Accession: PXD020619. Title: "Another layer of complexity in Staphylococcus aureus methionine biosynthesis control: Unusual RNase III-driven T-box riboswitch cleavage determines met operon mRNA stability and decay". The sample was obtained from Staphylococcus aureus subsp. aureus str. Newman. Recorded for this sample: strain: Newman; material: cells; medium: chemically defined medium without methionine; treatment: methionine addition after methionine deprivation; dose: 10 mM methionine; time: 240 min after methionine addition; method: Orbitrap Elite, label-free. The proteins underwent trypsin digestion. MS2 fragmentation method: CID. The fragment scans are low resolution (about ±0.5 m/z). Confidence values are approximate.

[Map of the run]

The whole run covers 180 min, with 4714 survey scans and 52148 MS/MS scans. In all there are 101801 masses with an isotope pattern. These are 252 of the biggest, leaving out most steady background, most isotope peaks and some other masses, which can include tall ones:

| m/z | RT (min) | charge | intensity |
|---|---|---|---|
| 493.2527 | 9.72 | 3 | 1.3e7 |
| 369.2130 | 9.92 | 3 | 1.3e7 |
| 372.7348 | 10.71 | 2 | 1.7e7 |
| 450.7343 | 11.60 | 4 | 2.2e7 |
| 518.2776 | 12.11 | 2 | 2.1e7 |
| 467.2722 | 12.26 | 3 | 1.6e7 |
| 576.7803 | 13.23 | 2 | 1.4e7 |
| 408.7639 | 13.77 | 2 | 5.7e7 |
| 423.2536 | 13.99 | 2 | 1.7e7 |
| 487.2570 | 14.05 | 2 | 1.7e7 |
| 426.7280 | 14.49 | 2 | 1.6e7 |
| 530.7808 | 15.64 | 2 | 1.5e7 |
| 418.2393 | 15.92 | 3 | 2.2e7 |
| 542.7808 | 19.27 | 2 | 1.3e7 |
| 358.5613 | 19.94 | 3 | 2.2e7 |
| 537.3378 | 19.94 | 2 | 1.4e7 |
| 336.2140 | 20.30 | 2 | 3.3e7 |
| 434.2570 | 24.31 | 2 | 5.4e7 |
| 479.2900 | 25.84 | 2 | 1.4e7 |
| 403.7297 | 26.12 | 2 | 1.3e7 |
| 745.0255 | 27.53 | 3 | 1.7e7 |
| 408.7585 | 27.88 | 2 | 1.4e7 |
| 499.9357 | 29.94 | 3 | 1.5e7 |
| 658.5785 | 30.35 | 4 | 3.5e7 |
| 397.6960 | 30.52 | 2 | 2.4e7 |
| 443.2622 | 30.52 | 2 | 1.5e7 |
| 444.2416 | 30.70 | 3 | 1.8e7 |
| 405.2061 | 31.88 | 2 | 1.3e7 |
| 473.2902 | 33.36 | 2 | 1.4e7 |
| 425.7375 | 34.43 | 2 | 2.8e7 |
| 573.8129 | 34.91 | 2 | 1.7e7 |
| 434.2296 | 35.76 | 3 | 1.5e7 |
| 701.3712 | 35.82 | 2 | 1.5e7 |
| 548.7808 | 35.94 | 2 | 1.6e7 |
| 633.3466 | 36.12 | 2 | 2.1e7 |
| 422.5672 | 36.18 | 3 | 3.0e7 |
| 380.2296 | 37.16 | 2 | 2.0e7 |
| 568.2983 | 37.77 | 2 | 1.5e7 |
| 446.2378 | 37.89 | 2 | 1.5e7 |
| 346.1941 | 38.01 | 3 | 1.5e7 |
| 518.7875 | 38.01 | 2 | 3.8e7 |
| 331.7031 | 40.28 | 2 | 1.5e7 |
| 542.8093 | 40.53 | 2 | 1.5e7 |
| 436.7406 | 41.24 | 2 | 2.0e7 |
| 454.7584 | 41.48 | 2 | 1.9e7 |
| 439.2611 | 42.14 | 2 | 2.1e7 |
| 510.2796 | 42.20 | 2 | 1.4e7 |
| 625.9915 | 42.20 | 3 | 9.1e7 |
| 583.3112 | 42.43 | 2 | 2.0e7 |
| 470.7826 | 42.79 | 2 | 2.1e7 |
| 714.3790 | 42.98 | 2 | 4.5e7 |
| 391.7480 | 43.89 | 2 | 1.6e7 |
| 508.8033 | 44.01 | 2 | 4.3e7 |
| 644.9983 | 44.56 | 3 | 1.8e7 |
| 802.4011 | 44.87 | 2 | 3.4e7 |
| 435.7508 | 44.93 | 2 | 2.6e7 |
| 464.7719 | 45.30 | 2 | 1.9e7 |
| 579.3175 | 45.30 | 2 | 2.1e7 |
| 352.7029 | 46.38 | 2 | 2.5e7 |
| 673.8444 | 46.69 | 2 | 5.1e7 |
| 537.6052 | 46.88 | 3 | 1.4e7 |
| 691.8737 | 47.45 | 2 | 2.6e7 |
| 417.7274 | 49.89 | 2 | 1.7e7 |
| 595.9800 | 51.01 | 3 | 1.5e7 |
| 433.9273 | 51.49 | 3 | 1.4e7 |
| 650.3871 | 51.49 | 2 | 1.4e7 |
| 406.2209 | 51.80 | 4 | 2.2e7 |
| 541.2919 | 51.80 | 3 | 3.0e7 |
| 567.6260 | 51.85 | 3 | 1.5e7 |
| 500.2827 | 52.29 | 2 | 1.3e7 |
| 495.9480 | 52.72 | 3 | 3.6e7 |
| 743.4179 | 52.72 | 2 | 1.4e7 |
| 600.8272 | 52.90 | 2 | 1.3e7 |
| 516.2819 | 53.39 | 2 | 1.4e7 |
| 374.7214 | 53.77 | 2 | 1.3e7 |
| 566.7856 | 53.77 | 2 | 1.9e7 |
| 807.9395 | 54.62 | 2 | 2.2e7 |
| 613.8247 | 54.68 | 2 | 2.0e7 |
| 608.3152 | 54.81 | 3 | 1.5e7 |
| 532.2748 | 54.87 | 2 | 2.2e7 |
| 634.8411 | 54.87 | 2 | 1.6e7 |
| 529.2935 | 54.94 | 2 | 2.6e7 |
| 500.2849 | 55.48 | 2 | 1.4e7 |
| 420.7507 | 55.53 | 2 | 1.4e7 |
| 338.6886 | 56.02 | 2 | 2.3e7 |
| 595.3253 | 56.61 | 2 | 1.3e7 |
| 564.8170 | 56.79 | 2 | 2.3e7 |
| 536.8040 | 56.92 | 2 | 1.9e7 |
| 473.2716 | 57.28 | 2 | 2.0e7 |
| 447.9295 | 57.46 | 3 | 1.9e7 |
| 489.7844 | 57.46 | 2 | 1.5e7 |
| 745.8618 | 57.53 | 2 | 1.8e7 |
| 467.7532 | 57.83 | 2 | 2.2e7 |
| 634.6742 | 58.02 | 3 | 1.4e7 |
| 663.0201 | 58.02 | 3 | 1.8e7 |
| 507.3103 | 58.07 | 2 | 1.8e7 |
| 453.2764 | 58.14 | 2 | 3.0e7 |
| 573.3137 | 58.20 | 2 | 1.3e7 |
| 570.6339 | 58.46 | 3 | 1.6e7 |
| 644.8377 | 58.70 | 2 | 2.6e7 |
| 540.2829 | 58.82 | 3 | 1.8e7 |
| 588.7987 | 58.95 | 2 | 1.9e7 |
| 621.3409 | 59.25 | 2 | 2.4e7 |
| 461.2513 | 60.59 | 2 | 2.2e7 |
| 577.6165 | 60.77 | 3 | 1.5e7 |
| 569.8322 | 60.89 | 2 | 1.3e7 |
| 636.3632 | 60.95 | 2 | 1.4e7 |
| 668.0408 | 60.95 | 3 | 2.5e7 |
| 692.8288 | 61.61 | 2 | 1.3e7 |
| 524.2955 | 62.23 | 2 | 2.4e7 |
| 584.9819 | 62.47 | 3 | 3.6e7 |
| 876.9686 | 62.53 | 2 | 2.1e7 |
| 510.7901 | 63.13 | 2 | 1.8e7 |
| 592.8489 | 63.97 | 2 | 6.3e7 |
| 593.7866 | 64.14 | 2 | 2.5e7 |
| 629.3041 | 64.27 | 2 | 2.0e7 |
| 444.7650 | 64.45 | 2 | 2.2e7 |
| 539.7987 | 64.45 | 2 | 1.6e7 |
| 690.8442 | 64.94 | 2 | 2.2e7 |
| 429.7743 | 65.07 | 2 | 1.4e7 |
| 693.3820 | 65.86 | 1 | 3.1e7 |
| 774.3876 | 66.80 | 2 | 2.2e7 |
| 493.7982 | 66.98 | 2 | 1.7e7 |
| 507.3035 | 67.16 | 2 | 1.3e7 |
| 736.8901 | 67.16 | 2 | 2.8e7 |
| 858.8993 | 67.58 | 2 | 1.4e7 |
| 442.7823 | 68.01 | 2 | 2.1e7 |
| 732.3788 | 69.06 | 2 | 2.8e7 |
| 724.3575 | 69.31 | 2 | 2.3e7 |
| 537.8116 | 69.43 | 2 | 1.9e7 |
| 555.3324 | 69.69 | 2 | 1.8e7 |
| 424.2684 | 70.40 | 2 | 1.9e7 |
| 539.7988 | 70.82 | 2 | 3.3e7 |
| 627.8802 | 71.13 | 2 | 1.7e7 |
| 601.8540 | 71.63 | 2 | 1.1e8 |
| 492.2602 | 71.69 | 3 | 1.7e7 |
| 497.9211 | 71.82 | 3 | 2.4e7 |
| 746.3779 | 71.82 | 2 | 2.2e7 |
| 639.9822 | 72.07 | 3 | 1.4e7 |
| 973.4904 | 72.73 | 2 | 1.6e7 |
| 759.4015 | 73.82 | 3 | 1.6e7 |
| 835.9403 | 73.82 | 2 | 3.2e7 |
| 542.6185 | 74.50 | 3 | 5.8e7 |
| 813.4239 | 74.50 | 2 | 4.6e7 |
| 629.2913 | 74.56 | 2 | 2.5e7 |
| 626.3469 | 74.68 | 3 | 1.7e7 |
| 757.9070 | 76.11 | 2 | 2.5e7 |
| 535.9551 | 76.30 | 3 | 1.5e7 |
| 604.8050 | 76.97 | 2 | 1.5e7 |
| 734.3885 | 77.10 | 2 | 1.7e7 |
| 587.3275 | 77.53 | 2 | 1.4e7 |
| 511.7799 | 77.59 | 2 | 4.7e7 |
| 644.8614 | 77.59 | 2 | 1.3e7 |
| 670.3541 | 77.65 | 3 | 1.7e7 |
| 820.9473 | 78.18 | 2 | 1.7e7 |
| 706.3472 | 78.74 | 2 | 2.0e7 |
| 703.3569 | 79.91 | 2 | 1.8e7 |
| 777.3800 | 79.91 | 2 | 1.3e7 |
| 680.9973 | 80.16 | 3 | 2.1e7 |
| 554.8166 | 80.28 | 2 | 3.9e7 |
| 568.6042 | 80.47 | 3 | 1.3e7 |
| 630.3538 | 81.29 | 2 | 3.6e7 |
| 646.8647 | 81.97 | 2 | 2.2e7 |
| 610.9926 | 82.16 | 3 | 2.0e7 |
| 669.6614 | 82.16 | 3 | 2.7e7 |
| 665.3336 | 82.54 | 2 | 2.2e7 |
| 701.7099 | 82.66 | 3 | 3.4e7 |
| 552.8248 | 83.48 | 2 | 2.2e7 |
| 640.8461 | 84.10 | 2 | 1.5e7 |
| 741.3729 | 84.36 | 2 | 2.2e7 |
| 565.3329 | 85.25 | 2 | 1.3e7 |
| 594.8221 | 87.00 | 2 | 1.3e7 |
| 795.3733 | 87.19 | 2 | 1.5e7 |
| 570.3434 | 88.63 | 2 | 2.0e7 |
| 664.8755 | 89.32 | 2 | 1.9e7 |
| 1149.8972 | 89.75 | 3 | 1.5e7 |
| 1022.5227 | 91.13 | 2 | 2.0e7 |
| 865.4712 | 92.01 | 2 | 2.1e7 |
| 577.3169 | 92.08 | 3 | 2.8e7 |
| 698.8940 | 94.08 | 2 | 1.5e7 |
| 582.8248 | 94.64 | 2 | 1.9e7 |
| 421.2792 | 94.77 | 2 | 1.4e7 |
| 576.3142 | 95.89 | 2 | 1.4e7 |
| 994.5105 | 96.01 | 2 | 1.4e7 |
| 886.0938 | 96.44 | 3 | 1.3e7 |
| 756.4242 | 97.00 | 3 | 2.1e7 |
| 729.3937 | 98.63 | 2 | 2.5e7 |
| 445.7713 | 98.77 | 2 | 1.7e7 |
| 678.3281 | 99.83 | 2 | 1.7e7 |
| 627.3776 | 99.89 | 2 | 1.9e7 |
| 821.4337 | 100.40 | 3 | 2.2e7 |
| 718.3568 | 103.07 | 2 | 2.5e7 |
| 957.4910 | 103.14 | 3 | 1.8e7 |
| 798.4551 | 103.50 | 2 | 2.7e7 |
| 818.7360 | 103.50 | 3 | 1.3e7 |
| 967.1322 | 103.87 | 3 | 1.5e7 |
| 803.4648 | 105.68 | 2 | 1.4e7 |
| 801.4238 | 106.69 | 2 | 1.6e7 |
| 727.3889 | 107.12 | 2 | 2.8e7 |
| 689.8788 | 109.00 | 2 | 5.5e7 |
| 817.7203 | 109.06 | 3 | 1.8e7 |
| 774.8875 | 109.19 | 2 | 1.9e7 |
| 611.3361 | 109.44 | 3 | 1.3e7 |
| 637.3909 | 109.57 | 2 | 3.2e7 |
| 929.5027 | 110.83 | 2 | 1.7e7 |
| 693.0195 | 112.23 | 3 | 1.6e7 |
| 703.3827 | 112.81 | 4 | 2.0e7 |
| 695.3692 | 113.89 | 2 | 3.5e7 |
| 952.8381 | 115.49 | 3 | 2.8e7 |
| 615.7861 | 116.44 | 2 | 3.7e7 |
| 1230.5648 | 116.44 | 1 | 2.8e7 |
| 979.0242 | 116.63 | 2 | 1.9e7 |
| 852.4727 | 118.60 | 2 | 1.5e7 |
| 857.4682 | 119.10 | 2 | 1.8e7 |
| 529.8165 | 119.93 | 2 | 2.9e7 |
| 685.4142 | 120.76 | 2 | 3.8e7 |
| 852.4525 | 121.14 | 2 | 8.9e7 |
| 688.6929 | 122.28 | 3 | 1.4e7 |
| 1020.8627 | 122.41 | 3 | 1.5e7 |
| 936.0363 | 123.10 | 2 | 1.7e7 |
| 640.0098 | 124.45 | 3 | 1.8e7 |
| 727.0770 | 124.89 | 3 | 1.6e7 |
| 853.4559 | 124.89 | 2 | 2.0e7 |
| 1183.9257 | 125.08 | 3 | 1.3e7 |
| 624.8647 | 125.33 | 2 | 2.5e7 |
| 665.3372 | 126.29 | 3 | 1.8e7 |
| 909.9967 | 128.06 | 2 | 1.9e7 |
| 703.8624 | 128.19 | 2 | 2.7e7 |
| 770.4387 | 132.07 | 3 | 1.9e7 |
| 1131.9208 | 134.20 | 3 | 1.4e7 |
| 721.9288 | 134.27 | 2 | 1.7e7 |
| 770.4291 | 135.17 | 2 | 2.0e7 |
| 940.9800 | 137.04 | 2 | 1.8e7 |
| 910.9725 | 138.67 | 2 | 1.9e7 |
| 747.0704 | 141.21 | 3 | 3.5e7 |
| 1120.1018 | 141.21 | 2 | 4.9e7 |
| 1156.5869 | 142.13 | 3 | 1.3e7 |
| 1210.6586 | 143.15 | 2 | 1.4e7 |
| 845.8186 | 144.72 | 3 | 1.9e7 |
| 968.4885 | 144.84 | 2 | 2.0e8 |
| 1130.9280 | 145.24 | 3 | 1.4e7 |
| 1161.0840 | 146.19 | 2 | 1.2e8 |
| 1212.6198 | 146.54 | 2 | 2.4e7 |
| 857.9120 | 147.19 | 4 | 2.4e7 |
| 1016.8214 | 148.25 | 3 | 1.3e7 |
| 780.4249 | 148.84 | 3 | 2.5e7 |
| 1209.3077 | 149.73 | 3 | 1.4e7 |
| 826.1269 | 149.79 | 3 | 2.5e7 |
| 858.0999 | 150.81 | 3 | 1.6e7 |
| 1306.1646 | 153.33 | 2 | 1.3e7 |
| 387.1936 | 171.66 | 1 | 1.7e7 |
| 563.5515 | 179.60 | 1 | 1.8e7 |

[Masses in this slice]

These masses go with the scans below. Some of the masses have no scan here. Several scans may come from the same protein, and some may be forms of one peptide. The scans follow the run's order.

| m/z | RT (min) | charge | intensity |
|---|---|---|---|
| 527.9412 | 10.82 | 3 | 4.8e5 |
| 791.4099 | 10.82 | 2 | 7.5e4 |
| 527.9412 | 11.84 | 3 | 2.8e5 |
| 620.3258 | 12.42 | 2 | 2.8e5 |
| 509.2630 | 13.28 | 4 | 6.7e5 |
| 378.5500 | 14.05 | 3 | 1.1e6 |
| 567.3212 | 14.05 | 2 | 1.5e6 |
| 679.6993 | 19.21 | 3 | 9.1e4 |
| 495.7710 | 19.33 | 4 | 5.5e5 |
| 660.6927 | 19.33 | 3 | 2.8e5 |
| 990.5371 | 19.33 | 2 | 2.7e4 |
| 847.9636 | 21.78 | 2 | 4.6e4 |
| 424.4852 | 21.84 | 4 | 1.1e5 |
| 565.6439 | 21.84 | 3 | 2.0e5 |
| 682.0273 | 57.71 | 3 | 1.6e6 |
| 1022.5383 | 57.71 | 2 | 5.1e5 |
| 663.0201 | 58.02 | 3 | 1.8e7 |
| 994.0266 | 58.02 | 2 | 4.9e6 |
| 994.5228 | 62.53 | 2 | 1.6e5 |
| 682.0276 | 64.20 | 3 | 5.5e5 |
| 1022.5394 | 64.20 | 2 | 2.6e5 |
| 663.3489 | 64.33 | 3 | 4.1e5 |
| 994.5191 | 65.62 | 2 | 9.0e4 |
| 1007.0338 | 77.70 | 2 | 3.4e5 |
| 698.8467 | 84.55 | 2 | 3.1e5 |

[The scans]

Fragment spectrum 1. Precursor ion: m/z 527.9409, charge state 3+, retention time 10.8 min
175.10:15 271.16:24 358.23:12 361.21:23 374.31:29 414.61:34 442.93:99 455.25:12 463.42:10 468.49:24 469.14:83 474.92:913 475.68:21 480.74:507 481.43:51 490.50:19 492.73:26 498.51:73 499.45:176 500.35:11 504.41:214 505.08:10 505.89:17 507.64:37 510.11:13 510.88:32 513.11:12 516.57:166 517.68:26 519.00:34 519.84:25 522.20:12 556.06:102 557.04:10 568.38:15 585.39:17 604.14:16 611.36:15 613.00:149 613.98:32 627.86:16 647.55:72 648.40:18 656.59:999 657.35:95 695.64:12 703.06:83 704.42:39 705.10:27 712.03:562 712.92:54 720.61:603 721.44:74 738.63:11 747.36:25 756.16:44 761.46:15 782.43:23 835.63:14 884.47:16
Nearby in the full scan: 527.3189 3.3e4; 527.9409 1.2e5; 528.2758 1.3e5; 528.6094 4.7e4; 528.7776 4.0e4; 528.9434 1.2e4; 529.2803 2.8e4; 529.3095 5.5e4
Proposed peptides:
  AAQSNLIHSNK(+57.02)ADR, probability 85%
  anything else, probability 15%
Source protein: Small ribosomal subunit protein bS20 (rpsT, A6QHC8)
Fragment ions: y11 2+ = 656.59; y12 2+ = 720.61; y12 3+ = 480.74; y13 3+ = 504.41; y8 2+ = 499.45; y10 2+ = 613.00; y9 2+ = 556.06; y7 2+ = 442.93; y13 2+ = 756.16; b13 2+ = 704.42; b10 2+ = 519.00; y6 2+ = 374.31; y6 = 747.36; b3 = 271.16; y3 = 361.21

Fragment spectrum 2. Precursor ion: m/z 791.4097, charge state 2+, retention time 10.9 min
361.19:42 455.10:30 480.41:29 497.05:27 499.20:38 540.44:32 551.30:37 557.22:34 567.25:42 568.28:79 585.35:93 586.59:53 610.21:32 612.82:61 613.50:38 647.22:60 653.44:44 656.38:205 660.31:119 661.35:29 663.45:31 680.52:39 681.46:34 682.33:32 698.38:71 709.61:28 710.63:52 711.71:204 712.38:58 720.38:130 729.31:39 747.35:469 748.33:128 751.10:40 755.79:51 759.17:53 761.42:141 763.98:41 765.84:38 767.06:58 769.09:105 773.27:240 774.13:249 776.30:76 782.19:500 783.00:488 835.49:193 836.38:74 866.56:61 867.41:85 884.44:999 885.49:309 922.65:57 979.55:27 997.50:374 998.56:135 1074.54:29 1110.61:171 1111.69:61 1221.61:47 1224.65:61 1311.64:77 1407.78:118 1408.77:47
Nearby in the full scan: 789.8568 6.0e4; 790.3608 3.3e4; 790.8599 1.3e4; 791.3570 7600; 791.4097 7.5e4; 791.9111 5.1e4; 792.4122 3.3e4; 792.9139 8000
The same neutral mass as scan 1, in a different charge state and at about the same time. Shared peaks include scan 1's y3, y6, y10 2+, y11 2+ and y12 2+.
Proposed peptides:
  AAQSNLIHSNK(+57.02)ADR, probability 70%
  anything else, probability 30%
Source protein: Small ribosomal subunit protein bS20 (rpsT, A6QHC8), if the peptide is right
Fragment ions: y7 = 884.44; prec-H2O 2+ = 782.19; y6 = 747.35; y8 = 997.50; y7 isotope = 885.49; y11 2+ = 656.38; b8 = 835.49; y9 = 1110.61; y8 isotope = 998.56; y12 2+ = 720.38; y6 isotope = 748.33; y5 = 660.31; b13 = 1407.78; b6 = 585.35; y7-NH3 = 867.41; b6-NH3 = 568.28; y11 = 1311.64; b8 isotope = 836.38; b7 = 698.38; y10 = 1224.65; y9 isotope = 1111.69; y10 2+ = 612.82; b13 isotope = 1408.77; b11 = 1221.61; b6-H2O = 567.25; y3 = 361.19; b7-H2O = 680.52; y6-H2O = 729.31; a6 = 557.22; b5-NH3 = 455.10; y5 isotope = 661.35; y8-H2O = 979.55

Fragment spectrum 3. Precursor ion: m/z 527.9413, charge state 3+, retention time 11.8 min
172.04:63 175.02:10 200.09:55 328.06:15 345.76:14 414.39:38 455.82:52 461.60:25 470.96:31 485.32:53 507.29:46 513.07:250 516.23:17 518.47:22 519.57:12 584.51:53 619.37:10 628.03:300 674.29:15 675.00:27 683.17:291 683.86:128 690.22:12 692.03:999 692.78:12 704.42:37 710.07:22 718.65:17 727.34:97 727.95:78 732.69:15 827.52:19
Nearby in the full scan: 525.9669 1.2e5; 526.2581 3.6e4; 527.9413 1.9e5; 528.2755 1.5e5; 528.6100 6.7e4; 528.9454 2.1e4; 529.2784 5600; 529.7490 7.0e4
Proposed peptides:
  (+57.02)-AAQSNLIHSNKADR, probability 80%
  anything else, probability 20%
Source protein: Small ribosomal subunit protein bS20 (rpsT, A6QHC8), if the peptide is right
Fragment ions: y12 2+ = 692.03; y11 2+ = 628.03; y12-H2O 2+ or y12-NH3 2+ = 683.17; y13 2+ = 727.34; a2 = 172.04; b2 = 200.09; y13 3+ = 485.32; y10 2+ = 584.51; y7 2+ = 414.39; b13 2+ = 704.42; y8 2+ = 470.96; y9-H2O 2+ = 518.47

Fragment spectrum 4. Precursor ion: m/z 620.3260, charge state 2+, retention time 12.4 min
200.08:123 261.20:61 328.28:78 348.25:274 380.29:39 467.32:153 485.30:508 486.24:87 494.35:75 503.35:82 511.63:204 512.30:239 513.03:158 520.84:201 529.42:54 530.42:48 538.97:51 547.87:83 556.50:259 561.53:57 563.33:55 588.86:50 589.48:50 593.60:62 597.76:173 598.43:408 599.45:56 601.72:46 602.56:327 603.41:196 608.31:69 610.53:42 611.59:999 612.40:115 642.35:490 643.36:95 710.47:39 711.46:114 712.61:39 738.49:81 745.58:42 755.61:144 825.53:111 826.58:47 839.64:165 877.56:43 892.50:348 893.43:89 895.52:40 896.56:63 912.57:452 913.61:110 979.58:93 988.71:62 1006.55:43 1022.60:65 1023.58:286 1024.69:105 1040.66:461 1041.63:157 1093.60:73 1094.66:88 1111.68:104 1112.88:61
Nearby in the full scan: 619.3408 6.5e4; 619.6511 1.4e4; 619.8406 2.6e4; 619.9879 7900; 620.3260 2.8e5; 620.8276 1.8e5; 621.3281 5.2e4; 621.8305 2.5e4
Proposed peptides:
  (+57.02)-AAQSNLIHSNK, probability 85%
  anything else, probability 15%
Source protein: Small ribosomal subunit protein bS20 (rpsT, A6QHC8)
Fragment ions: prec-H2O 2+ = 611.59; y4 = 485.30; b6 = 642.35; y9 = 1040.66; y8 = 912.57; y5 = 598.43; b8 = 892.50; y9-NH3 = 1023.58; y3 = 348.25; y10 2+ = 556.50; b5-NH3 = 512.30; y9 2+ = 520.84; y9 isotope = 1041.63; y4-H2O = 467.32; b7 = 755.61; b2 = 200.08; y6 = 711.46; y7 = 825.53; y8 isotope = 913.61; y9-NH3 isotope = 1024.69; y10 = 1111.68; b6 isotope = 643.36; b9 = 979.58; b8 isotope = 893.43; y10-NH3 = 1094.66; y4 isotope = 486.24; b7-NH3 = 738.49; b3 = 328.28; y9-H2O = 1022.60; y10 isotope = 1112.88; y2 = 261.20; y5 isotope = 599.45; b5 = 529.42; y7 isotope = 826.58; y8-NH3 = 895.52; y6 isotope = 712.61

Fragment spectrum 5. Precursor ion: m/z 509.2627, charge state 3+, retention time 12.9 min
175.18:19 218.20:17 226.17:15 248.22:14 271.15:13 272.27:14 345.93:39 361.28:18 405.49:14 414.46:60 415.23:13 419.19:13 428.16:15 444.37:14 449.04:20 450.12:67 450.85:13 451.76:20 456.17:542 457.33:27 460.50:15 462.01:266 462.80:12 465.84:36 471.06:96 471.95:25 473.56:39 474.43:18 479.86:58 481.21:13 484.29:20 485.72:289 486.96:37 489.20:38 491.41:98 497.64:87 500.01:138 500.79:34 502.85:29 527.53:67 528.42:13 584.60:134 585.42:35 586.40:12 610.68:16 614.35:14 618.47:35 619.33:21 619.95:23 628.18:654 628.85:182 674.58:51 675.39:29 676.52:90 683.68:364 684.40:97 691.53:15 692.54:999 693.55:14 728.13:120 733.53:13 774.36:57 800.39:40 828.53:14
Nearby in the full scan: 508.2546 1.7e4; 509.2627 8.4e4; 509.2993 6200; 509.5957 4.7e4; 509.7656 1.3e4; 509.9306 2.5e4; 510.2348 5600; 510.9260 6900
Against scan 1, the neutral mass is about 56.03 Da lighter. Shifted by that mass, divided by the ion's charge: scan 1's b13 2+ to 676.52, y8 2+ to 471.06, y10 2+ to 584.60, y11 2+ to 628.18, y12 2+ to 692.54.
Proposed peptides:
  AAQSNLIHSN(+0.98)KADR, probability 90%
  AAQSN(+0.98)LIHSNKADR, probability 5%
The peaks do not settle the modification site.
Source protein: Small ribosomal subunit protein bS20 (rpsT, A6QHC8)
Fragment ions for the first candidate: y12 2+ = 692.54; y11 2+ = 628.18; y12-H2O 3+ = 456.17; y13 3+ = 485.72; b9 2+ or y12 3+ = 462.01; y10 2+ = 584.60; y13 2+ = 728.13; y8 2+ = 471.06; b13 2+ = 676.52; y4 = 489.20

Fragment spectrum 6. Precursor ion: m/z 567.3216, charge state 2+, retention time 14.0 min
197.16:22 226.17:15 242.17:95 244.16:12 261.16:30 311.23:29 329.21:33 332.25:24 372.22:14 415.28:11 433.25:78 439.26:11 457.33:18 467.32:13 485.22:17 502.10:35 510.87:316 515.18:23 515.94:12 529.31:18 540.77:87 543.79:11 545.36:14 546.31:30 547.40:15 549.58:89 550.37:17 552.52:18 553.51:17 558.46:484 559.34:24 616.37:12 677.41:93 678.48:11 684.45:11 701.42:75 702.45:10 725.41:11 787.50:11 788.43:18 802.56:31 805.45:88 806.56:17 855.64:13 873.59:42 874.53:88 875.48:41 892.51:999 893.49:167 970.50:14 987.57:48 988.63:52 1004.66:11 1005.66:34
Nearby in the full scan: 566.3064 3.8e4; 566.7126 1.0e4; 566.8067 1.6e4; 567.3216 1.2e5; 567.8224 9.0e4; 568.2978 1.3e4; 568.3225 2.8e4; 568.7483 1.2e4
Proposed peptides:
  IKSQLMTANK, probability 99%
Source protein: Small ribosomal subunit protein bS20 (rpsT, A6QHC8)
Fragment ions: y8 = 892.51; prec-H2O 2+ = 558.46; y9 2+ = 510.87; y8 isotope = 893.49; b2 = 242.17; y6 = 677.41; y7 = 805.45; y8-H2O = 874.53; y4 = 433.25; b6 = 701.42; b9 = 987.57; b8 = 873.59; b3 = 329.21; b7 = 802.56; y5-H2O = 546.31; y2 = 261.16; b3-H2O = 311.23; y3 = 332.25; y7 isotope = 806.56; y6 isotope = 678.48; b6 isotope = 702.45

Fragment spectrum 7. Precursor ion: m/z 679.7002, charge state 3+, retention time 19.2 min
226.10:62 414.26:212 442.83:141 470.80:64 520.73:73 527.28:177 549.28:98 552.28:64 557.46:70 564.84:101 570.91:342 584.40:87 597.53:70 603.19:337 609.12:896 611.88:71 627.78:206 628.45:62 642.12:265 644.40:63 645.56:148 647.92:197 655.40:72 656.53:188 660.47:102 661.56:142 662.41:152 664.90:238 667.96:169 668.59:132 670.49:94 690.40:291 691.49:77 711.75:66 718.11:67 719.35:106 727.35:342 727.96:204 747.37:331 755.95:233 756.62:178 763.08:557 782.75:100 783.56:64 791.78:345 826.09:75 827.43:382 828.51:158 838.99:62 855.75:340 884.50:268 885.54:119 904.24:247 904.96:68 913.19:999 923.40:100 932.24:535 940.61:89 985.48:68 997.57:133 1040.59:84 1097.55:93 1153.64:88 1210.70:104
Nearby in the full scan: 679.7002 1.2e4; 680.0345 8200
Proposed peptides:
  LVDK(+57.02)AAQSNLIHSNKADR, probability 45%
  (+57.02)-LVDKAAQSNLIHSNKADR, probability 25%
  LVD(+57.02)KAAQSNLIHSNKADR, probability 5%
  anything else, probability 25%
The peaks do not settle the modification site.
Source protein: Small ribosomal subunit protein bS20 (rpsT, A6QHC8), if the peptide is right
Fragment ions for the first candidate: y16 2+ = 913.19; y16 3+ = 609.12; y14 2+ = 763.08; b17 2+ = 932.24; y7 = 827.43; y13 2+ = 727.35; y15 3+ = 570.91; y15 2+ = 855.75; y5 = 603.19; y6 = 690.40; y17 3+ = 642.12; y7 2+ = 414.26; y11 2+ = 627.78; y9 2+ = 527.28; y7 isotope = 828.51; b11 = 1210.70; b10 2+ = 549.28; b10 = 1097.55; y8 = 940.61; b5 or y10 2+ = 584.40; y6 isotope = 691.49; b6 = 655.40; b13 2+ = 718.11; y8 2+ = 470.80; b15 2+ = 838.99

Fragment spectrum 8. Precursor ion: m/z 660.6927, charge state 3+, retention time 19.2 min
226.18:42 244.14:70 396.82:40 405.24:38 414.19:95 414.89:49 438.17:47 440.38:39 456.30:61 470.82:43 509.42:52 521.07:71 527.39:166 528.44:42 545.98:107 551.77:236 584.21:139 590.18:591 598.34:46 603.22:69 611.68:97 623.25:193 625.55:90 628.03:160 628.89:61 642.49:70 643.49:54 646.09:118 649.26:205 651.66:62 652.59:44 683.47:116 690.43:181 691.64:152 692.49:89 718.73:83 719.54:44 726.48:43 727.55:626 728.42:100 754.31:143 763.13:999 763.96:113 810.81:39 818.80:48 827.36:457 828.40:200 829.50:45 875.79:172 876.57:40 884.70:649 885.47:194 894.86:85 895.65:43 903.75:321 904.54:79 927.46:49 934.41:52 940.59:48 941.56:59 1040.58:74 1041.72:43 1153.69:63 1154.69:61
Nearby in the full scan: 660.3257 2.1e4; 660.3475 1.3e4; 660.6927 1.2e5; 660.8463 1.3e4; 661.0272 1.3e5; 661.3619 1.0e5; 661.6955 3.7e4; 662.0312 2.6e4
Relative to scan 5, this peptide measures about 454.29 Da heavier. Recurring here: scan 5's y8 2+ and y11 2+. Moved by the same mass, divided by the ion's charge: scan 5's b13 2+ to 903.75 (b17 2+ here).
Proposed peptides:
  LVDKAAQSNLIHSNKADR, probability 99%
Source protein: Small ribosomal subunit protein bS20 (rpsT, A6QHC8)
Fragment ions: y14 2+ = 763.13; y16 2+ = 884.70; y13 2+ = 727.55; y16 3+ = 590.18; y7 or y15 2+ = 827.36; b17 2+ = 903.75; y15 3+ = 551.77; y17 3+ = 623.25; y6 = 690.43; b5 or y9 2+ = 527.39; y11 2+ = 628.03; y10 2+ or y16-H2O 3+ = 584.21; b12 2+ = 646.09; y7 2+ = 414.19; b10 = 1040.58; b10 2+ = 521.07; b11 = 1153.69; b4 = 456.30; b9 = 927.46; y8 = 940.59; b6 = 598.34; b7 = 726.48; b10 isotope = 1041.72; y8 2+ = 470.82

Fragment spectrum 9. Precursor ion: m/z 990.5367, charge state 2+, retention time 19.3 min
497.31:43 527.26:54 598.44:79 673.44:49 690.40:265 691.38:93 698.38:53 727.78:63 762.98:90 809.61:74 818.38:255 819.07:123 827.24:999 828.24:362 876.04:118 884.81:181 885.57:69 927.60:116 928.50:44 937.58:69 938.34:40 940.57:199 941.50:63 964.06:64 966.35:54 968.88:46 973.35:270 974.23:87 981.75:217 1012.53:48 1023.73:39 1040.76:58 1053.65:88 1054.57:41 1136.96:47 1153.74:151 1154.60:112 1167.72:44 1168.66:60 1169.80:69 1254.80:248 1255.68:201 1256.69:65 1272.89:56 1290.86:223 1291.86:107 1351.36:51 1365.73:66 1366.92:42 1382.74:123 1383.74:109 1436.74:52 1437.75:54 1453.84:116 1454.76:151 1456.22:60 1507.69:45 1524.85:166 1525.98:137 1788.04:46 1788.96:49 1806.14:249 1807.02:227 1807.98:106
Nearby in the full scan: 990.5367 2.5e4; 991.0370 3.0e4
Same neutral mass as scan 8, in a different charge state and at about the same time. Shared peaks include that scan's b6, b9, b10, b11, y6, y8, y14 2+ and y16 2+.
Proposed peptides:
  LVDKAAQSNLIHSNKADR, probability 99%
Source protein: Small ribosomal subunit protein bS20 (rpsT, A6QHC8)
Fragment ions: y15 2+ = 827.24; y6 = 690.40; b17 = 1806.14; y11 = 1254.80; b17 isotope = 1807.02; b12 = 1290.86; prec-H2O 2+ = 981.75; y11 isotope = 1255.68; y8 = 940.57; y16 2+ = 884.81; y14 = 1524.85; b11 = 1153.74; y14 isotope = 1525.98; y12 = 1382.74; b9 = 927.60; y13 = 1453.84; b11 isotope = 1154.60; y12 isotope = 1383.74; b12 isotope = 1291.86; y6 isotope = 691.38; y14 2+ = 762.98; y9 = 1053.65; b6 = 598.44; y7-H2O = 809.61; y12-NH3 = 1365.73; y8 isotope = 941.50; b10 = 1040.76; b12-H2O = 1272.89; y13-NH3 isotope = 1437.75; y13-NH3 = 1436.74; y6-NH3 = 673.44; b17-H2O = 1788.04; b9 isotope = 928.50; y10 = 1167.72; y12-NH3 isotope = 1366.92; y9 isotope = 1054.57; b10-NH3 = 1023.73

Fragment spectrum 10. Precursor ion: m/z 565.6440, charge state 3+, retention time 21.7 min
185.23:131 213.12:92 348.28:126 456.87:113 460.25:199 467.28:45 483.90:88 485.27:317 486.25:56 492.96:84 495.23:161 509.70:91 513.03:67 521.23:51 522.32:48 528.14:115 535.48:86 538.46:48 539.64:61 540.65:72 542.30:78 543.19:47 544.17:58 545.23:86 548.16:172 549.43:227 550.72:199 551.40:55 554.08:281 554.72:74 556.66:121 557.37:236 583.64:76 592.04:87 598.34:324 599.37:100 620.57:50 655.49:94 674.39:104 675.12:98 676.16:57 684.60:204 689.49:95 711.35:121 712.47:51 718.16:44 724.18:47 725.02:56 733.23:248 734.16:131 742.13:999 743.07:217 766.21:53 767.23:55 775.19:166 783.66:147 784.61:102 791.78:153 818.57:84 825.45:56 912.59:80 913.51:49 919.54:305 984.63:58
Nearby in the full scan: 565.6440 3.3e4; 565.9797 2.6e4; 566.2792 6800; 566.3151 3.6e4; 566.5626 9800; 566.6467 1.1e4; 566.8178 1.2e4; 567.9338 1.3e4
Against scan 4, the neutral mass is about 455.27 Da heavier. Recurring here: that scan's y3, y4, y5, y6, y7, y8 and y10 2+. Shifted by that mass: scan 4's b2 to 655.49 (b6 here), b3 to 783.66 (b7 here), b5 to 984.63 (b9 here).
Proposed peptides:
  LVDK(+57.02)AAQSNLIHSNK, probability 80%
  LVD(+57.02)KAAQSNLIHSNK, probability 10%
  anything else, probability 10%
The peaks do not settle the modification site.
Source protein: Small ribosomal subunit protein bS20 (rpsT, A6QHC8)
Fragment ions for the first candidate: y13 2+ = 742.13; y5 = 598.34; y4 = 485.27; b10 2+ = 549.43; y12 2+ = 684.60; b14 2+ = 775.19; b4-H2O or y13 3+ = 495.23; y14 2+ = 791.78; b7 = 783.66; a2 = 185.23; y3 = 348.28; y10 2+ = 556.66; y6 = 711.35; y14 3+ = 528.14; y8 2+ or y12 3+ = 456.87; b12 2+ = 674.39; y5 isotope = 599.37; b6 = 655.49; b2 = 213.12; b9-H2O 2+ = 483.90; y11 2+ = 592.04; b9 2+ = 492.96; y8 = 912.59; b9 = 984.63; y4 isotope = 486.25; y7 = 825.45; y6 isotope = 712.47; y8 isotope = 913.51; y4-H2O = 467.28; b13 2+ = 718.16

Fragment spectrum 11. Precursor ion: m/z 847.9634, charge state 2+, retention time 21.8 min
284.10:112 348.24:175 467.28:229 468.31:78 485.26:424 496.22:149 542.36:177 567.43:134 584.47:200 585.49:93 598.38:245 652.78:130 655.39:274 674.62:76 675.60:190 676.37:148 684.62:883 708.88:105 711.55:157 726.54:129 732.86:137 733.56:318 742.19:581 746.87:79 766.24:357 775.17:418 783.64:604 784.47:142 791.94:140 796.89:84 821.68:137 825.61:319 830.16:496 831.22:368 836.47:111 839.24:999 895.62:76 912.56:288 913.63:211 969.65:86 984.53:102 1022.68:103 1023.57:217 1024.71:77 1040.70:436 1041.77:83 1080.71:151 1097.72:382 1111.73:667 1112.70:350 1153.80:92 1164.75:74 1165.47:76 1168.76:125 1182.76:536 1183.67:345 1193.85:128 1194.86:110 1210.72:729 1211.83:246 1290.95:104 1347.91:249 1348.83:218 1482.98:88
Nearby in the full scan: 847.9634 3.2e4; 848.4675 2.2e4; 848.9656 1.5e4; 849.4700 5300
Against scan 4, this peptide measures about 455.27 Da heavier. Shared peaks include scan 4's y3, y4, y5, y6, y7, y8, y9 and y10. Moved by the same mass: scan 4's b2 to 655.39 (b6 here), b3 to 783.64 (b7 here), b5 to 984.53 (b9 here), b6 to 1097.72 (b10 here), b7 to 1210.72 (b11 here).
Proposed peptides:
  LVDK(+57.02)AAQSNLIHSNK, probability 65%
  LVD(+57.02)KAAQSNLIHSNK, probability 5%
  anything else, probability 30%
The peaks do not settle the modification site.
Source protein: Small ribosomal subunit protein bS20 (rpsT, A6QHC8), if the peptide is right
Fragment ions for the first candidate: prec-H2O 2+ = 839.24; y12 2+ = 684.62; b11 = 1210.72; y10 = 1111.73; b7 = 783.64; y13 2+ = 742.19; y11 = 1182.76; y9 = 1040.70; y4 = 485.26; b14 2+ = 775.17; b10 = 1097.72; y10 isotope = 1112.70; y11 isotope = 1183.67; y7 = 825.61; y8 = 912.56; b6 = 655.39; b12 = 1347.91; b11 isotope = 1211.83; y5 = 598.38; y4-H2O = 467.28; b12 isotope = 1348.83; y9-NH3 = 1023.57; y8 isotope = 913.63; b5 = 584.47; y12-H2O 2+ = 675.60; y3 = 348.24; y6 = 711.55; b10-NH3 = 1080.71; b4-NH3 = 496.22; b7 isotope = 784.47; b5-NH3 = 567.43; b11-NH3 = 1193.85; b11-NH3 isotope = 1194.86; y9-H2O = 1022.68; b9 = 984.53; b5 isotope = 585.49; y13 = 1482.98; y9 isotope = 1041.77; y9-NH3 isotope = 1024.71; y11-NH3 = 1165.47; y8-NH3 = 895.62; b12 2+ = 674.62; y11-H2O = 1164.75

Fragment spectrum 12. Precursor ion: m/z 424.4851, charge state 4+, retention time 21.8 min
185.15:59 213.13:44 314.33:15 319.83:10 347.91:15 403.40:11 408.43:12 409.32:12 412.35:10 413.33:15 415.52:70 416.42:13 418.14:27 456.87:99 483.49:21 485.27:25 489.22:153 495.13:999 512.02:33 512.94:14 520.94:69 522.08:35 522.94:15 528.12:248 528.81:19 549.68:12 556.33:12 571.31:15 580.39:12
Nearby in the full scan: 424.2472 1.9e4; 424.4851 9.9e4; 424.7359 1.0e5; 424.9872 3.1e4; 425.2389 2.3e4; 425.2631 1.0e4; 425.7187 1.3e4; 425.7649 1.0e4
Proposed peptides:
  (+57.02)-LVDKAAQSNLIHSNK, probability 30%
  LVDK(+57.02)AAQSNLIHSNK, probability 30%
  LVD(+57.02)KAAQSNLIHSNK, probability 10%
  anything else, probability 30%
The peaks do not settle the modification site.
Source protein: Small ribosomal subunit protein bS20 (rpsT, A6QHC8), if the peptide is right
Fragment ions for the first candidate: b4-H2O = 495.13; y8 2+ = 456.87; y9 2+ = 520.94

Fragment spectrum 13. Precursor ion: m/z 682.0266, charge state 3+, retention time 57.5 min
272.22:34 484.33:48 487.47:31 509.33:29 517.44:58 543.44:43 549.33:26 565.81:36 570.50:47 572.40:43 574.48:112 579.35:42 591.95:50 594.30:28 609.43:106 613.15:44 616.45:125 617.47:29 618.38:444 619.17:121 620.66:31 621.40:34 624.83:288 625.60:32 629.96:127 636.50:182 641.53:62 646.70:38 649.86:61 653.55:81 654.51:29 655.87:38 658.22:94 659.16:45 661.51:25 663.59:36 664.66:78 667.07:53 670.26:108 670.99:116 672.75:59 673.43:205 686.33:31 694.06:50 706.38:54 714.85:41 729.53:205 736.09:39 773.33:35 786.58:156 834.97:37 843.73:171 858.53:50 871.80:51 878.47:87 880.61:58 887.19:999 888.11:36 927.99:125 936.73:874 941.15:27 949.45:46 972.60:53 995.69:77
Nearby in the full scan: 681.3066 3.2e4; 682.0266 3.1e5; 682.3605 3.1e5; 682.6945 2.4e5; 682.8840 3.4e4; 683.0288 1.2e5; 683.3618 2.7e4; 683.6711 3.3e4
Proposed peptides: none found

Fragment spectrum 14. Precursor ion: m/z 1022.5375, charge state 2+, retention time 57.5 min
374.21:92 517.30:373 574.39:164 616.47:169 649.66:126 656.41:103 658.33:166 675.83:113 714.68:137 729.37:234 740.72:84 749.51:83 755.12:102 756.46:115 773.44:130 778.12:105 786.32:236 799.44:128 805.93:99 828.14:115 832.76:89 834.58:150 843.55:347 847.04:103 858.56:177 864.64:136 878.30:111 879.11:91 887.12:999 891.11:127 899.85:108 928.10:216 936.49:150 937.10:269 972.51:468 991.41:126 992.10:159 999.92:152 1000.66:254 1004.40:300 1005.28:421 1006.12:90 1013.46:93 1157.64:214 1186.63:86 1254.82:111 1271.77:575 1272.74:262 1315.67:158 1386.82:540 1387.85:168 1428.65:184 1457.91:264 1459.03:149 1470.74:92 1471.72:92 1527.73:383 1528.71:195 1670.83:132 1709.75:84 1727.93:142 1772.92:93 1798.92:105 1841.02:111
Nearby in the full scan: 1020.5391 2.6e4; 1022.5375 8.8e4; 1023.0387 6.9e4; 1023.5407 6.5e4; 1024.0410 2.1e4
Proposed peptides:
  TAVSNNADNK(+57.02)NELVSLAVK, probability 85%
  anything else, probability 15%
Source protein: Small ribosomal subunit protein bS20 (rpsT, A6QHC8)
Fragment ions: y16 2+ = 887.12; y11 = 1271.77; y12 = 1386.82; y9 = 972.51; b14 = 1527.73; y5 = 517.30; y15 2+ = 843.55; y13 = 1457.91; y11 isotope = 1272.74; y14 2+ = 786.32; y7 or y13 2+ = 729.37; y10 = 1157.64; b14 isotope = 1528.71; b13 = 1428.65; y8 = 858.56; y6 = 616.47; y12 isotope = 1387.85; b7 = 658.33; b12 = 1315.67; y15-H2O 2+ = 834.58; y17 2+ = 936.49; y13 isotope = 1459.03; b16 = 1727.93; b16 2+ = 864.64; b8 = 773.44; b17 = 1798.92; y16 = 1772.92; prec-H2O 2+ = 1013.46; b11 = 1186.63; b16-H2O = 1709.75

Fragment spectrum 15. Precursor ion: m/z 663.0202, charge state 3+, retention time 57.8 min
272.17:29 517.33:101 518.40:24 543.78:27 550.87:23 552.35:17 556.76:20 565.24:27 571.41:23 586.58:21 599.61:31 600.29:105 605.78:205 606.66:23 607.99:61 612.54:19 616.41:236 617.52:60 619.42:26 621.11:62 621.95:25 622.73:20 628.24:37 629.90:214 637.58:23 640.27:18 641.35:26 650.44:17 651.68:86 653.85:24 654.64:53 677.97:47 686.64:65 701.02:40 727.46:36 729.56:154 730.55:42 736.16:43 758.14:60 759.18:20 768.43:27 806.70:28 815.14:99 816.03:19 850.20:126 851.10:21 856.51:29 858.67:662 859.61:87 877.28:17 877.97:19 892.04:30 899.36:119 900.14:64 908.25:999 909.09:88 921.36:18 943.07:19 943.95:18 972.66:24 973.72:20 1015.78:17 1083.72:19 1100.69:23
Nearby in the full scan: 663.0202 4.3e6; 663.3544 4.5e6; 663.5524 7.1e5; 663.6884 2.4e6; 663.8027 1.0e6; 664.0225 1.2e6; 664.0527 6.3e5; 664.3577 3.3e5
Against scan 14, this peptide measures about 57.02 Da lighter. The peaks in common include scan 14's y5, y6 and y9. Shifted by that mass, divided by the ion's charge: scan 14's y10 to 1100.69, y14 2+ to 758.14, y15 2+ to 815.14, y17 2+ to 908.25.
Proposed peptides:
  TAVSNNADNKNELVSLAVK, probability 99%
Source protein: Small ribosomal subunit protein bS20 (rpsT, A6QHC8)
Fragment ions: y17 2+ = 908.25; y8 or y16 2+ = 858.67; y6 = 616.41; b12 2+ = 629.90; y17 3+ = 605.78; y7 = 729.56; y17-H2O 2+ or y17-NH3 2+ = 899.36; y5 = 517.33; y15 2+ = 815.14; b13 2+ = 686.64; y11 2+ = 607.99; y14 2+ = 758.14; y6 isotope = 617.52; b14 2+ = 736.16; y7 isotope = 730.55; y13 2+ = 701.02; b3 = 272.17; b11 2+ = 565.24; b7-NH3 = 641.35; y5 isotope = 518.40; y9 = 972.66; y10 = 1100.69; y10 2+ = 550.87

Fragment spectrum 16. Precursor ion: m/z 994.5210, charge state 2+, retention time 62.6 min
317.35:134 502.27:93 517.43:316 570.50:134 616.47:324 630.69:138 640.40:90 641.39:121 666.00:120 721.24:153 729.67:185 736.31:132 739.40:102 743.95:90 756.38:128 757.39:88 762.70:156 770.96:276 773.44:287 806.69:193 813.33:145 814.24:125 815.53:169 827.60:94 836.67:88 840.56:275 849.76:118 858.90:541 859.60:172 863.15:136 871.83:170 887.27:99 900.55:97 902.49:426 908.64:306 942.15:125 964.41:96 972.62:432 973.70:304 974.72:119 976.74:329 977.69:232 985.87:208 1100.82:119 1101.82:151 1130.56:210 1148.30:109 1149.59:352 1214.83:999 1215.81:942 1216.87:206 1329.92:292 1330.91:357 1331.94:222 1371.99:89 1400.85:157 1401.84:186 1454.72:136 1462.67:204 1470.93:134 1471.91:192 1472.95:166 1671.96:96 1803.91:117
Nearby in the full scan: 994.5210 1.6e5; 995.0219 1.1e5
Relative to scan 15, this peptide measures about 0.99 Da heavier. The peaks in common include that scan's y5, y6, y7, y15 2+ and y17 2+.
Proposed peptides:
  TAVSNNADNKN(+0.98)ELVSLAVK, probability 80%
  anything else, probability 20%
Source protein: Small ribosomal subunit protein bS20 (rpsT, A6QHC8), if the peptide is right
Fragment ions: y11 = 1215.81; y16 2+ = 858.90; y12 = 1330.91; y6 = 616.47; y5 = 517.43; y17 2+ = 908.64; y9 = 973.70; b8 = 773.44; y8-H2O = 840.56; y12 isotope = 1331.94; b11 = 1130.56; prec-H2O 2+ = 985.87; y11 isotope = 1216.87; y15-H2O 2+ = 806.69; b14 = 1471.91; y13 = 1401.84; y7 = 729.67; y15 2+ = 815.53; b14 isotope = 1472.95; y10 = 1101.82; b14-NH3 = 1454.72; y3 = 317.35; b8-NH3 = 756.38; b7-NH3 = 641.39; y12 2+ = 666.00; y9 isotope = 974.72; b16 = 1671.96; b7-H2O = 640.40; b16 2+ = 836.67

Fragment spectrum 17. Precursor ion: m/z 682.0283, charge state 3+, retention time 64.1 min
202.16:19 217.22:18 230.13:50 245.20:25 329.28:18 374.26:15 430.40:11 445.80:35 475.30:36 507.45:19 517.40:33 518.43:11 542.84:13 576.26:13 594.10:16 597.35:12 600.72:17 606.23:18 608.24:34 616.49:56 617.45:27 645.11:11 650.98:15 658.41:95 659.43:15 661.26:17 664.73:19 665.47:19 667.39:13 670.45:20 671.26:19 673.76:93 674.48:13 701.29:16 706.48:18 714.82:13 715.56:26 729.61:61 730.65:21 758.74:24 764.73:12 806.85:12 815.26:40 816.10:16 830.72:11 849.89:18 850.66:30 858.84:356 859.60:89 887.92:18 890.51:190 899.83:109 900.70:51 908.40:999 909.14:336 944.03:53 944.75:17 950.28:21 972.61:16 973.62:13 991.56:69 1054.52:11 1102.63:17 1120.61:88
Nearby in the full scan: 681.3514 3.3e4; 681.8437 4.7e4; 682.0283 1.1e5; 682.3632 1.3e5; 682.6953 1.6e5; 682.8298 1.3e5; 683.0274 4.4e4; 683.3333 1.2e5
Against scan 15, the neutral mass is about 57.02 Da heavier. Shared peaks include scan 15's y5, y6, y7, y11 2+, y15 2+ and y17 2+. Shifted by that mass, divided by the ion's charge: that scan's b12 2+ to 658.41.
Proposed peptides:
  (+57.02)-TAVSNNADNKNELVSLAVK, probability 70%
  anything else, probability 30%
Source protein: Small ribosomal subunit protein bS20 (rpsT, A6QHC8), if the peptide is right
Fragment ions: y17 2+ = 908.40; y16 2+ or y8 = 858.84; b17 2+ or y17-NH3 2+ = 899.83; b12 2+ = 658.41; y7 = 729.61; y6 = 616.49; b2 = 230.13; y15 2+ = 815.26; y11 2+ = 608.24; y5 = 517.40; y6 isotope = 617.45; b7 = 715.56; y7 isotope = 730.65; y5 isotope = 518.43

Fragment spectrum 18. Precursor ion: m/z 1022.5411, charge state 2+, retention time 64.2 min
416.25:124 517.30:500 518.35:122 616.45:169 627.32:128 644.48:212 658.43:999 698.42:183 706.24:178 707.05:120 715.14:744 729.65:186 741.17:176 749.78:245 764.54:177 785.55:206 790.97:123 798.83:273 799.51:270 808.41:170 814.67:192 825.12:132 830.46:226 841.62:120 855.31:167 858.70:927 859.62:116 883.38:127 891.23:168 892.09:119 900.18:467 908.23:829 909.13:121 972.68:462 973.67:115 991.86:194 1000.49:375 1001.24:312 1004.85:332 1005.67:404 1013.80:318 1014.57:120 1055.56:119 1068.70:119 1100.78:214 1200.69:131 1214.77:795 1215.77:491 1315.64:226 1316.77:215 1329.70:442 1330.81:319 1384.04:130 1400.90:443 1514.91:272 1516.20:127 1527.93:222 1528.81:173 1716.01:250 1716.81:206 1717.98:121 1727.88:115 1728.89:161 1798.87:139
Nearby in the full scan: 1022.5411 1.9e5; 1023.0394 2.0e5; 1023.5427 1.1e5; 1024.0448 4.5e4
The same precursor as scan 14, but 7 min later. A modification may sit on another residue here, which would move the fragments between the two sites. Recurring here: scan 14's b12, b14, b16, b17, y5, y6 and y9.
Proposed peptides:
  (+57.02)-TAVSNNADNKNELVSLAVK, probability 55%
  anything else, probability 45%
Source protein: Small ribosomal subunit protein bS20 (rpsT, A6QHC8), if the peptide is right
Fragment ions: b12 2+ = 658.43; y8 or y16 2+ = 858.70; y17 2+ = 908.23; y11 = 1214.77; b13 2+ = 715.14; y5 = 517.30; y11 isotope = 1215.77; b17 2+ = 900.18; y9 = 972.68; y13 = 1400.90; y12 = 1329.70; y12 isotope = 1330.81; prec-H2O 2+ = 1013.80; y14 = 1514.91; y16 = 1716.01; b8 = 830.46; b12 = 1315.64; b14 = 1527.93; b12 isotope = 1316.77; y10 = 1100.78; b6 = 644.48; y16 isotope = 1716.81; y7 = 729.65; b7-NH3 = 698.42; b14 2+ = 764.54; b14 isotope = 1528.81; y6 = 616.45; b17 = 1798.87; b6-NH3 = 627.32; b4 = 416.25; y5 isotope = 518.35; y8-NH3 = 841.62; b10-NH3 = 1055.56; b16 = 1727.88; y9 isotope = 973.67

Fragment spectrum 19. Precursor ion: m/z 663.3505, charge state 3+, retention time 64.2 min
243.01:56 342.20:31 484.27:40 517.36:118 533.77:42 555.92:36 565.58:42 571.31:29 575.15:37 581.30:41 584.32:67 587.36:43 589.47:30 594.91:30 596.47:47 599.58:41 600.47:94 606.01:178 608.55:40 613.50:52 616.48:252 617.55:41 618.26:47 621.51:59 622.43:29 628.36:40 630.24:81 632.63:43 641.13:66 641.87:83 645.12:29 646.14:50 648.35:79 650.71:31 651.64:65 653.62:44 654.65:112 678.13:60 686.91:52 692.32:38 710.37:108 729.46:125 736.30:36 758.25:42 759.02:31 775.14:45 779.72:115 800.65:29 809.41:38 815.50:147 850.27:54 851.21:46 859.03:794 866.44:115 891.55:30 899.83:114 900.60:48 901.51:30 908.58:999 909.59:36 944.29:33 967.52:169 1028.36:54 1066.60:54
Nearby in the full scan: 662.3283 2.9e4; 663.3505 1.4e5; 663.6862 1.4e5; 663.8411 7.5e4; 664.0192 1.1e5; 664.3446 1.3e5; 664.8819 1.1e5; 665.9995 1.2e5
Proposed peptides:
  TAVSNNADNKN(+0.98)ELVSLAVK, probability 40%
  TAVSNNADN(+0.98)KNELVSLAVK, probability 40%
  TAVSNN(+0.98)ADNKNELVSLAVK, probability 10%
  TAVSN(+0.98)NADNKNELVSLAVK, probability 5%
The peaks do not settle the modification site.
Source protein: Small ribosomal subunit protein bS20 (rpsT, A6QHC8)
Fragment ions for the first candidate: y17 2+ = 908.58; y16 2+ = 859.03; y6 = 616.48; y17 3+ = 606.01; y15 2+ = 815.50; y7 = 729.46; y5 = 517.36; b15 2+ = 779.72; y17-H2O 2+ or y17-NH3 2+ = 899.83; b13 2+ = 686.91; b6 = 587.36; y6 isotope = 617.55; y11 2+ = 608.55

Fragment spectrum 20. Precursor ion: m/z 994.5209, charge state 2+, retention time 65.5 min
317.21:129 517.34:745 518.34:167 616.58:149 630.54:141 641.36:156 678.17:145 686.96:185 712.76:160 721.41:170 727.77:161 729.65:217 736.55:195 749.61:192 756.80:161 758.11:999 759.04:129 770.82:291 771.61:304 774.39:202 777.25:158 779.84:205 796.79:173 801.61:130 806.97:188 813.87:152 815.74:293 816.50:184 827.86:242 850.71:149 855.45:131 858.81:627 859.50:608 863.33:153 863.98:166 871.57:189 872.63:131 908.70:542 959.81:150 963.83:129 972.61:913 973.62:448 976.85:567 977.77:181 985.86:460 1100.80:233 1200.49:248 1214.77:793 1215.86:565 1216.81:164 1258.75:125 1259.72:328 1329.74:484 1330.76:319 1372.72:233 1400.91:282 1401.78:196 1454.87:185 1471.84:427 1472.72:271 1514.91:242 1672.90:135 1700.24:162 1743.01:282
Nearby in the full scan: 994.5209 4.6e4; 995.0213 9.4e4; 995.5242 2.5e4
Relative to scan 15, the neutral mass is about 0.99 Da heavier. Recurring here: scan 15's b14 2+, y5, y6, y7, y9, y10, y14 2+ and y17 2+.
Proposed peptides:
  TAVSN(+0.98)NADNKNELVSLAVK, probability 95%
Source protein: Small ribosomal subunit protein bS20 (rpsT, A6QHC8)
Fragment ions: y14 2+ = 758.11; y9 = 972.61; y11 = 1214.77; y5 = 517.34; y8 or y16 2+ = 858.81; y11 isotope = 1215.86; y17 2+ = 908.70; y12 = 1329.74; prec-H2O 2+ = 985.86; y9 isotope = 973.62; b14 = 1471.84; b12 = 1259.72; y12 isotope = 1330.76; y15 2+ = 815.74; y13 = 1400.91; b17 = 1743.01; b14 isotope = 1472.72; y14 = 1514.91; b13 = 1372.72; y10 = 1100.80; y7 = 729.65; b8 = 774.39; y13 isotope = 1401.78; b14 2+ = 736.55; b9-NH3 = 871.57; b14-NH3 = 1454.87; b13 2+ = 686.96; y5 isotope = 518.34; b7-H2O = 641.36; y6 = 616.58; b12 2+ = 630.54; b9-NH3 isotope = 872.63; y3 = 317.21

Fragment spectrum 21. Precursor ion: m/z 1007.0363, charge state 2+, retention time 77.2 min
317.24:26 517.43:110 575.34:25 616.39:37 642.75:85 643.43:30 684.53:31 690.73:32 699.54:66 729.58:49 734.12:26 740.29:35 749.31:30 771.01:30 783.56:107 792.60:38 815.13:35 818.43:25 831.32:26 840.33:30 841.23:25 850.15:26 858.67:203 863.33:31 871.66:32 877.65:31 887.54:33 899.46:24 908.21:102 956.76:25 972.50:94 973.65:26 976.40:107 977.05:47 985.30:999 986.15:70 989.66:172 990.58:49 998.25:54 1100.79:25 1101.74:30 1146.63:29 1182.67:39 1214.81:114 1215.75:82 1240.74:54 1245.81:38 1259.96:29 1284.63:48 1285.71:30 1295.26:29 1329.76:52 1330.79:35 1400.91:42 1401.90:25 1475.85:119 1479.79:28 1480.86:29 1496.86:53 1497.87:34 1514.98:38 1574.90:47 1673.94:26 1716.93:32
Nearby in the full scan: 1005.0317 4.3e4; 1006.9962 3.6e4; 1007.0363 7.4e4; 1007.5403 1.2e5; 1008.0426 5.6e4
Against scan 15, this peptide measures about 26.02 Da heavier. Recurring here: that scan's y5, y6, y7, y9, y10, y15 2+ and y17 2+. Shifted by that mass, divided by the ion's charge: that scan's b12 2+ to 642.75.
Proposed peptides:
  (+26.02)-TAVSNNADNKNELVSLAVK, probability 75%
  anything else, probability 25%
Source protein: Small ribosomal subunit protein bS20 (rpsT, A6QHC8), if the peptide is right
Fragment ions: y8 or y16 2+ = 858.67; y11 = 1214.81; y5 = 517.43; b15-H2O 2+ = 783.56; y17 2+ = 908.21; y9 = 972.50; b12 2+ = 642.75; y11 isotope = 1215.75; prec-H2O 2+ = 998.25; y12 = 1329.76; y7 = 729.58; b12 = 1284.63; y13 = 1400.91; y14 = 1514.98; y6 = 616.39; y12 isotope = 1330.79; y15 2+ = 815.13; b7 = 684.53; b12 isotope = 1285.71; b14-NH3 isotope = 1480.86; b14-NH3 = 1479.79; y9 isotope = 973.65; y3 = 317.24; y13 isotope = 1401.90; y10 = 1100.79

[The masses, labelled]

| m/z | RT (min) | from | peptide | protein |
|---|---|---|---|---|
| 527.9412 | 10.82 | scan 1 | AAQSNLIHSNK(+57.02)ADR | rpsT |
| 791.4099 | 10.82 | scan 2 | AAQSNLIHSNK(+57.02)ADR (uncertain) | rpsT, if the peptide is right |
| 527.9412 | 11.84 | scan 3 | (+57.02)-AAQSNLIHSNKADR (uncertain) | rpsT, if the peptide is right |
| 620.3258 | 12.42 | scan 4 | (+57.02)-AAQSNLIHSNK | rpsT |
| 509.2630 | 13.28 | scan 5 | AAQSNLIHSN(+0.98)KADR (site uncertain) | rpsT |
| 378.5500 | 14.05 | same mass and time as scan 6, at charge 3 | IKSQLMTANK | rpsT |
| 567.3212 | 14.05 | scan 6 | IKSQLMTANK | rpsT |
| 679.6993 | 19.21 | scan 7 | LVDK(+57.02)AAQSNLIHSNKADR (only a guess) | rpsT, if the peptide is right |
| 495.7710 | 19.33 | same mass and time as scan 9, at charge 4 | LVDKAAQSNLIHSNKADR | rpsT |
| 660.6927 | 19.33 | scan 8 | LVDKAAQSNLIHSNKADR | rpsT |
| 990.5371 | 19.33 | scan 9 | LVDKAAQSNLIHSNKADR | rpsT |
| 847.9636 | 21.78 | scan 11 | LVDK(+57.02)AAQSNLIHSNK (uncertain) | rpsT, if the peptide is right |
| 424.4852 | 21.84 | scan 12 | (+57.02)-LVDKAAQSNLIHSNK (only a guess) | rpsT, if the peptide is right |
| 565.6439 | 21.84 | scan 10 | LVDK(+57.02)AAQSNLIHSNK (site uncertain) | rpsT |
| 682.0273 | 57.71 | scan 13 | unknown | - |
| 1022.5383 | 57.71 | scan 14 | TAVSNNADNK(+57.02)NELVSLAVK | rpsT |
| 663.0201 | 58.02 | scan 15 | TAVSNNADNKNELVSLAVK | rpsT |
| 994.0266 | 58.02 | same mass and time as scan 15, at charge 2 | TAVSNNADNKNELVSLAVK | rpsT |
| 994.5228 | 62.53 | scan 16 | TAVSNNADNKN(+0.98)ELVSLAVK (uncertain) | rpsT, if the peptide is right |
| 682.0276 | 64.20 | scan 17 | (+57.02)-TAVSNNADNKNELVSLAVK (uncertain) | rpsT, if the peptide is right |
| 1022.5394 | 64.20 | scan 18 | (+57.02)-TAVSNNADNKNELVSLAVK (uncertain) | rpsT, if the peptide is right |
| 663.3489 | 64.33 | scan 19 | TAVSNNADNKN(+0.98)ELVSLAVK (site uncertain) | rpsT |
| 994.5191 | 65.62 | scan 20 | TAVSN(+0.98)NADNKNELVSLAVK | rpsT |
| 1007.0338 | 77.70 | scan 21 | (+26.02)-TAVSNNADNKNELVSLAVK (uncertain) | rpsT, if the peptide is right |
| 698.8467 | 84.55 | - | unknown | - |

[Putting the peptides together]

- Scans 1, 4, 5, 6, 8, 9, 10, 14, 15, 19 and 20: 6 peptides of Small ribosomal subunit protein bS20 (rpsT, A6QHC8). These scans cover residues 37-83 of its 83 residues. Scans 2, 3, 7, 11, 12, 16, 17, 18 and 21 may belong here too.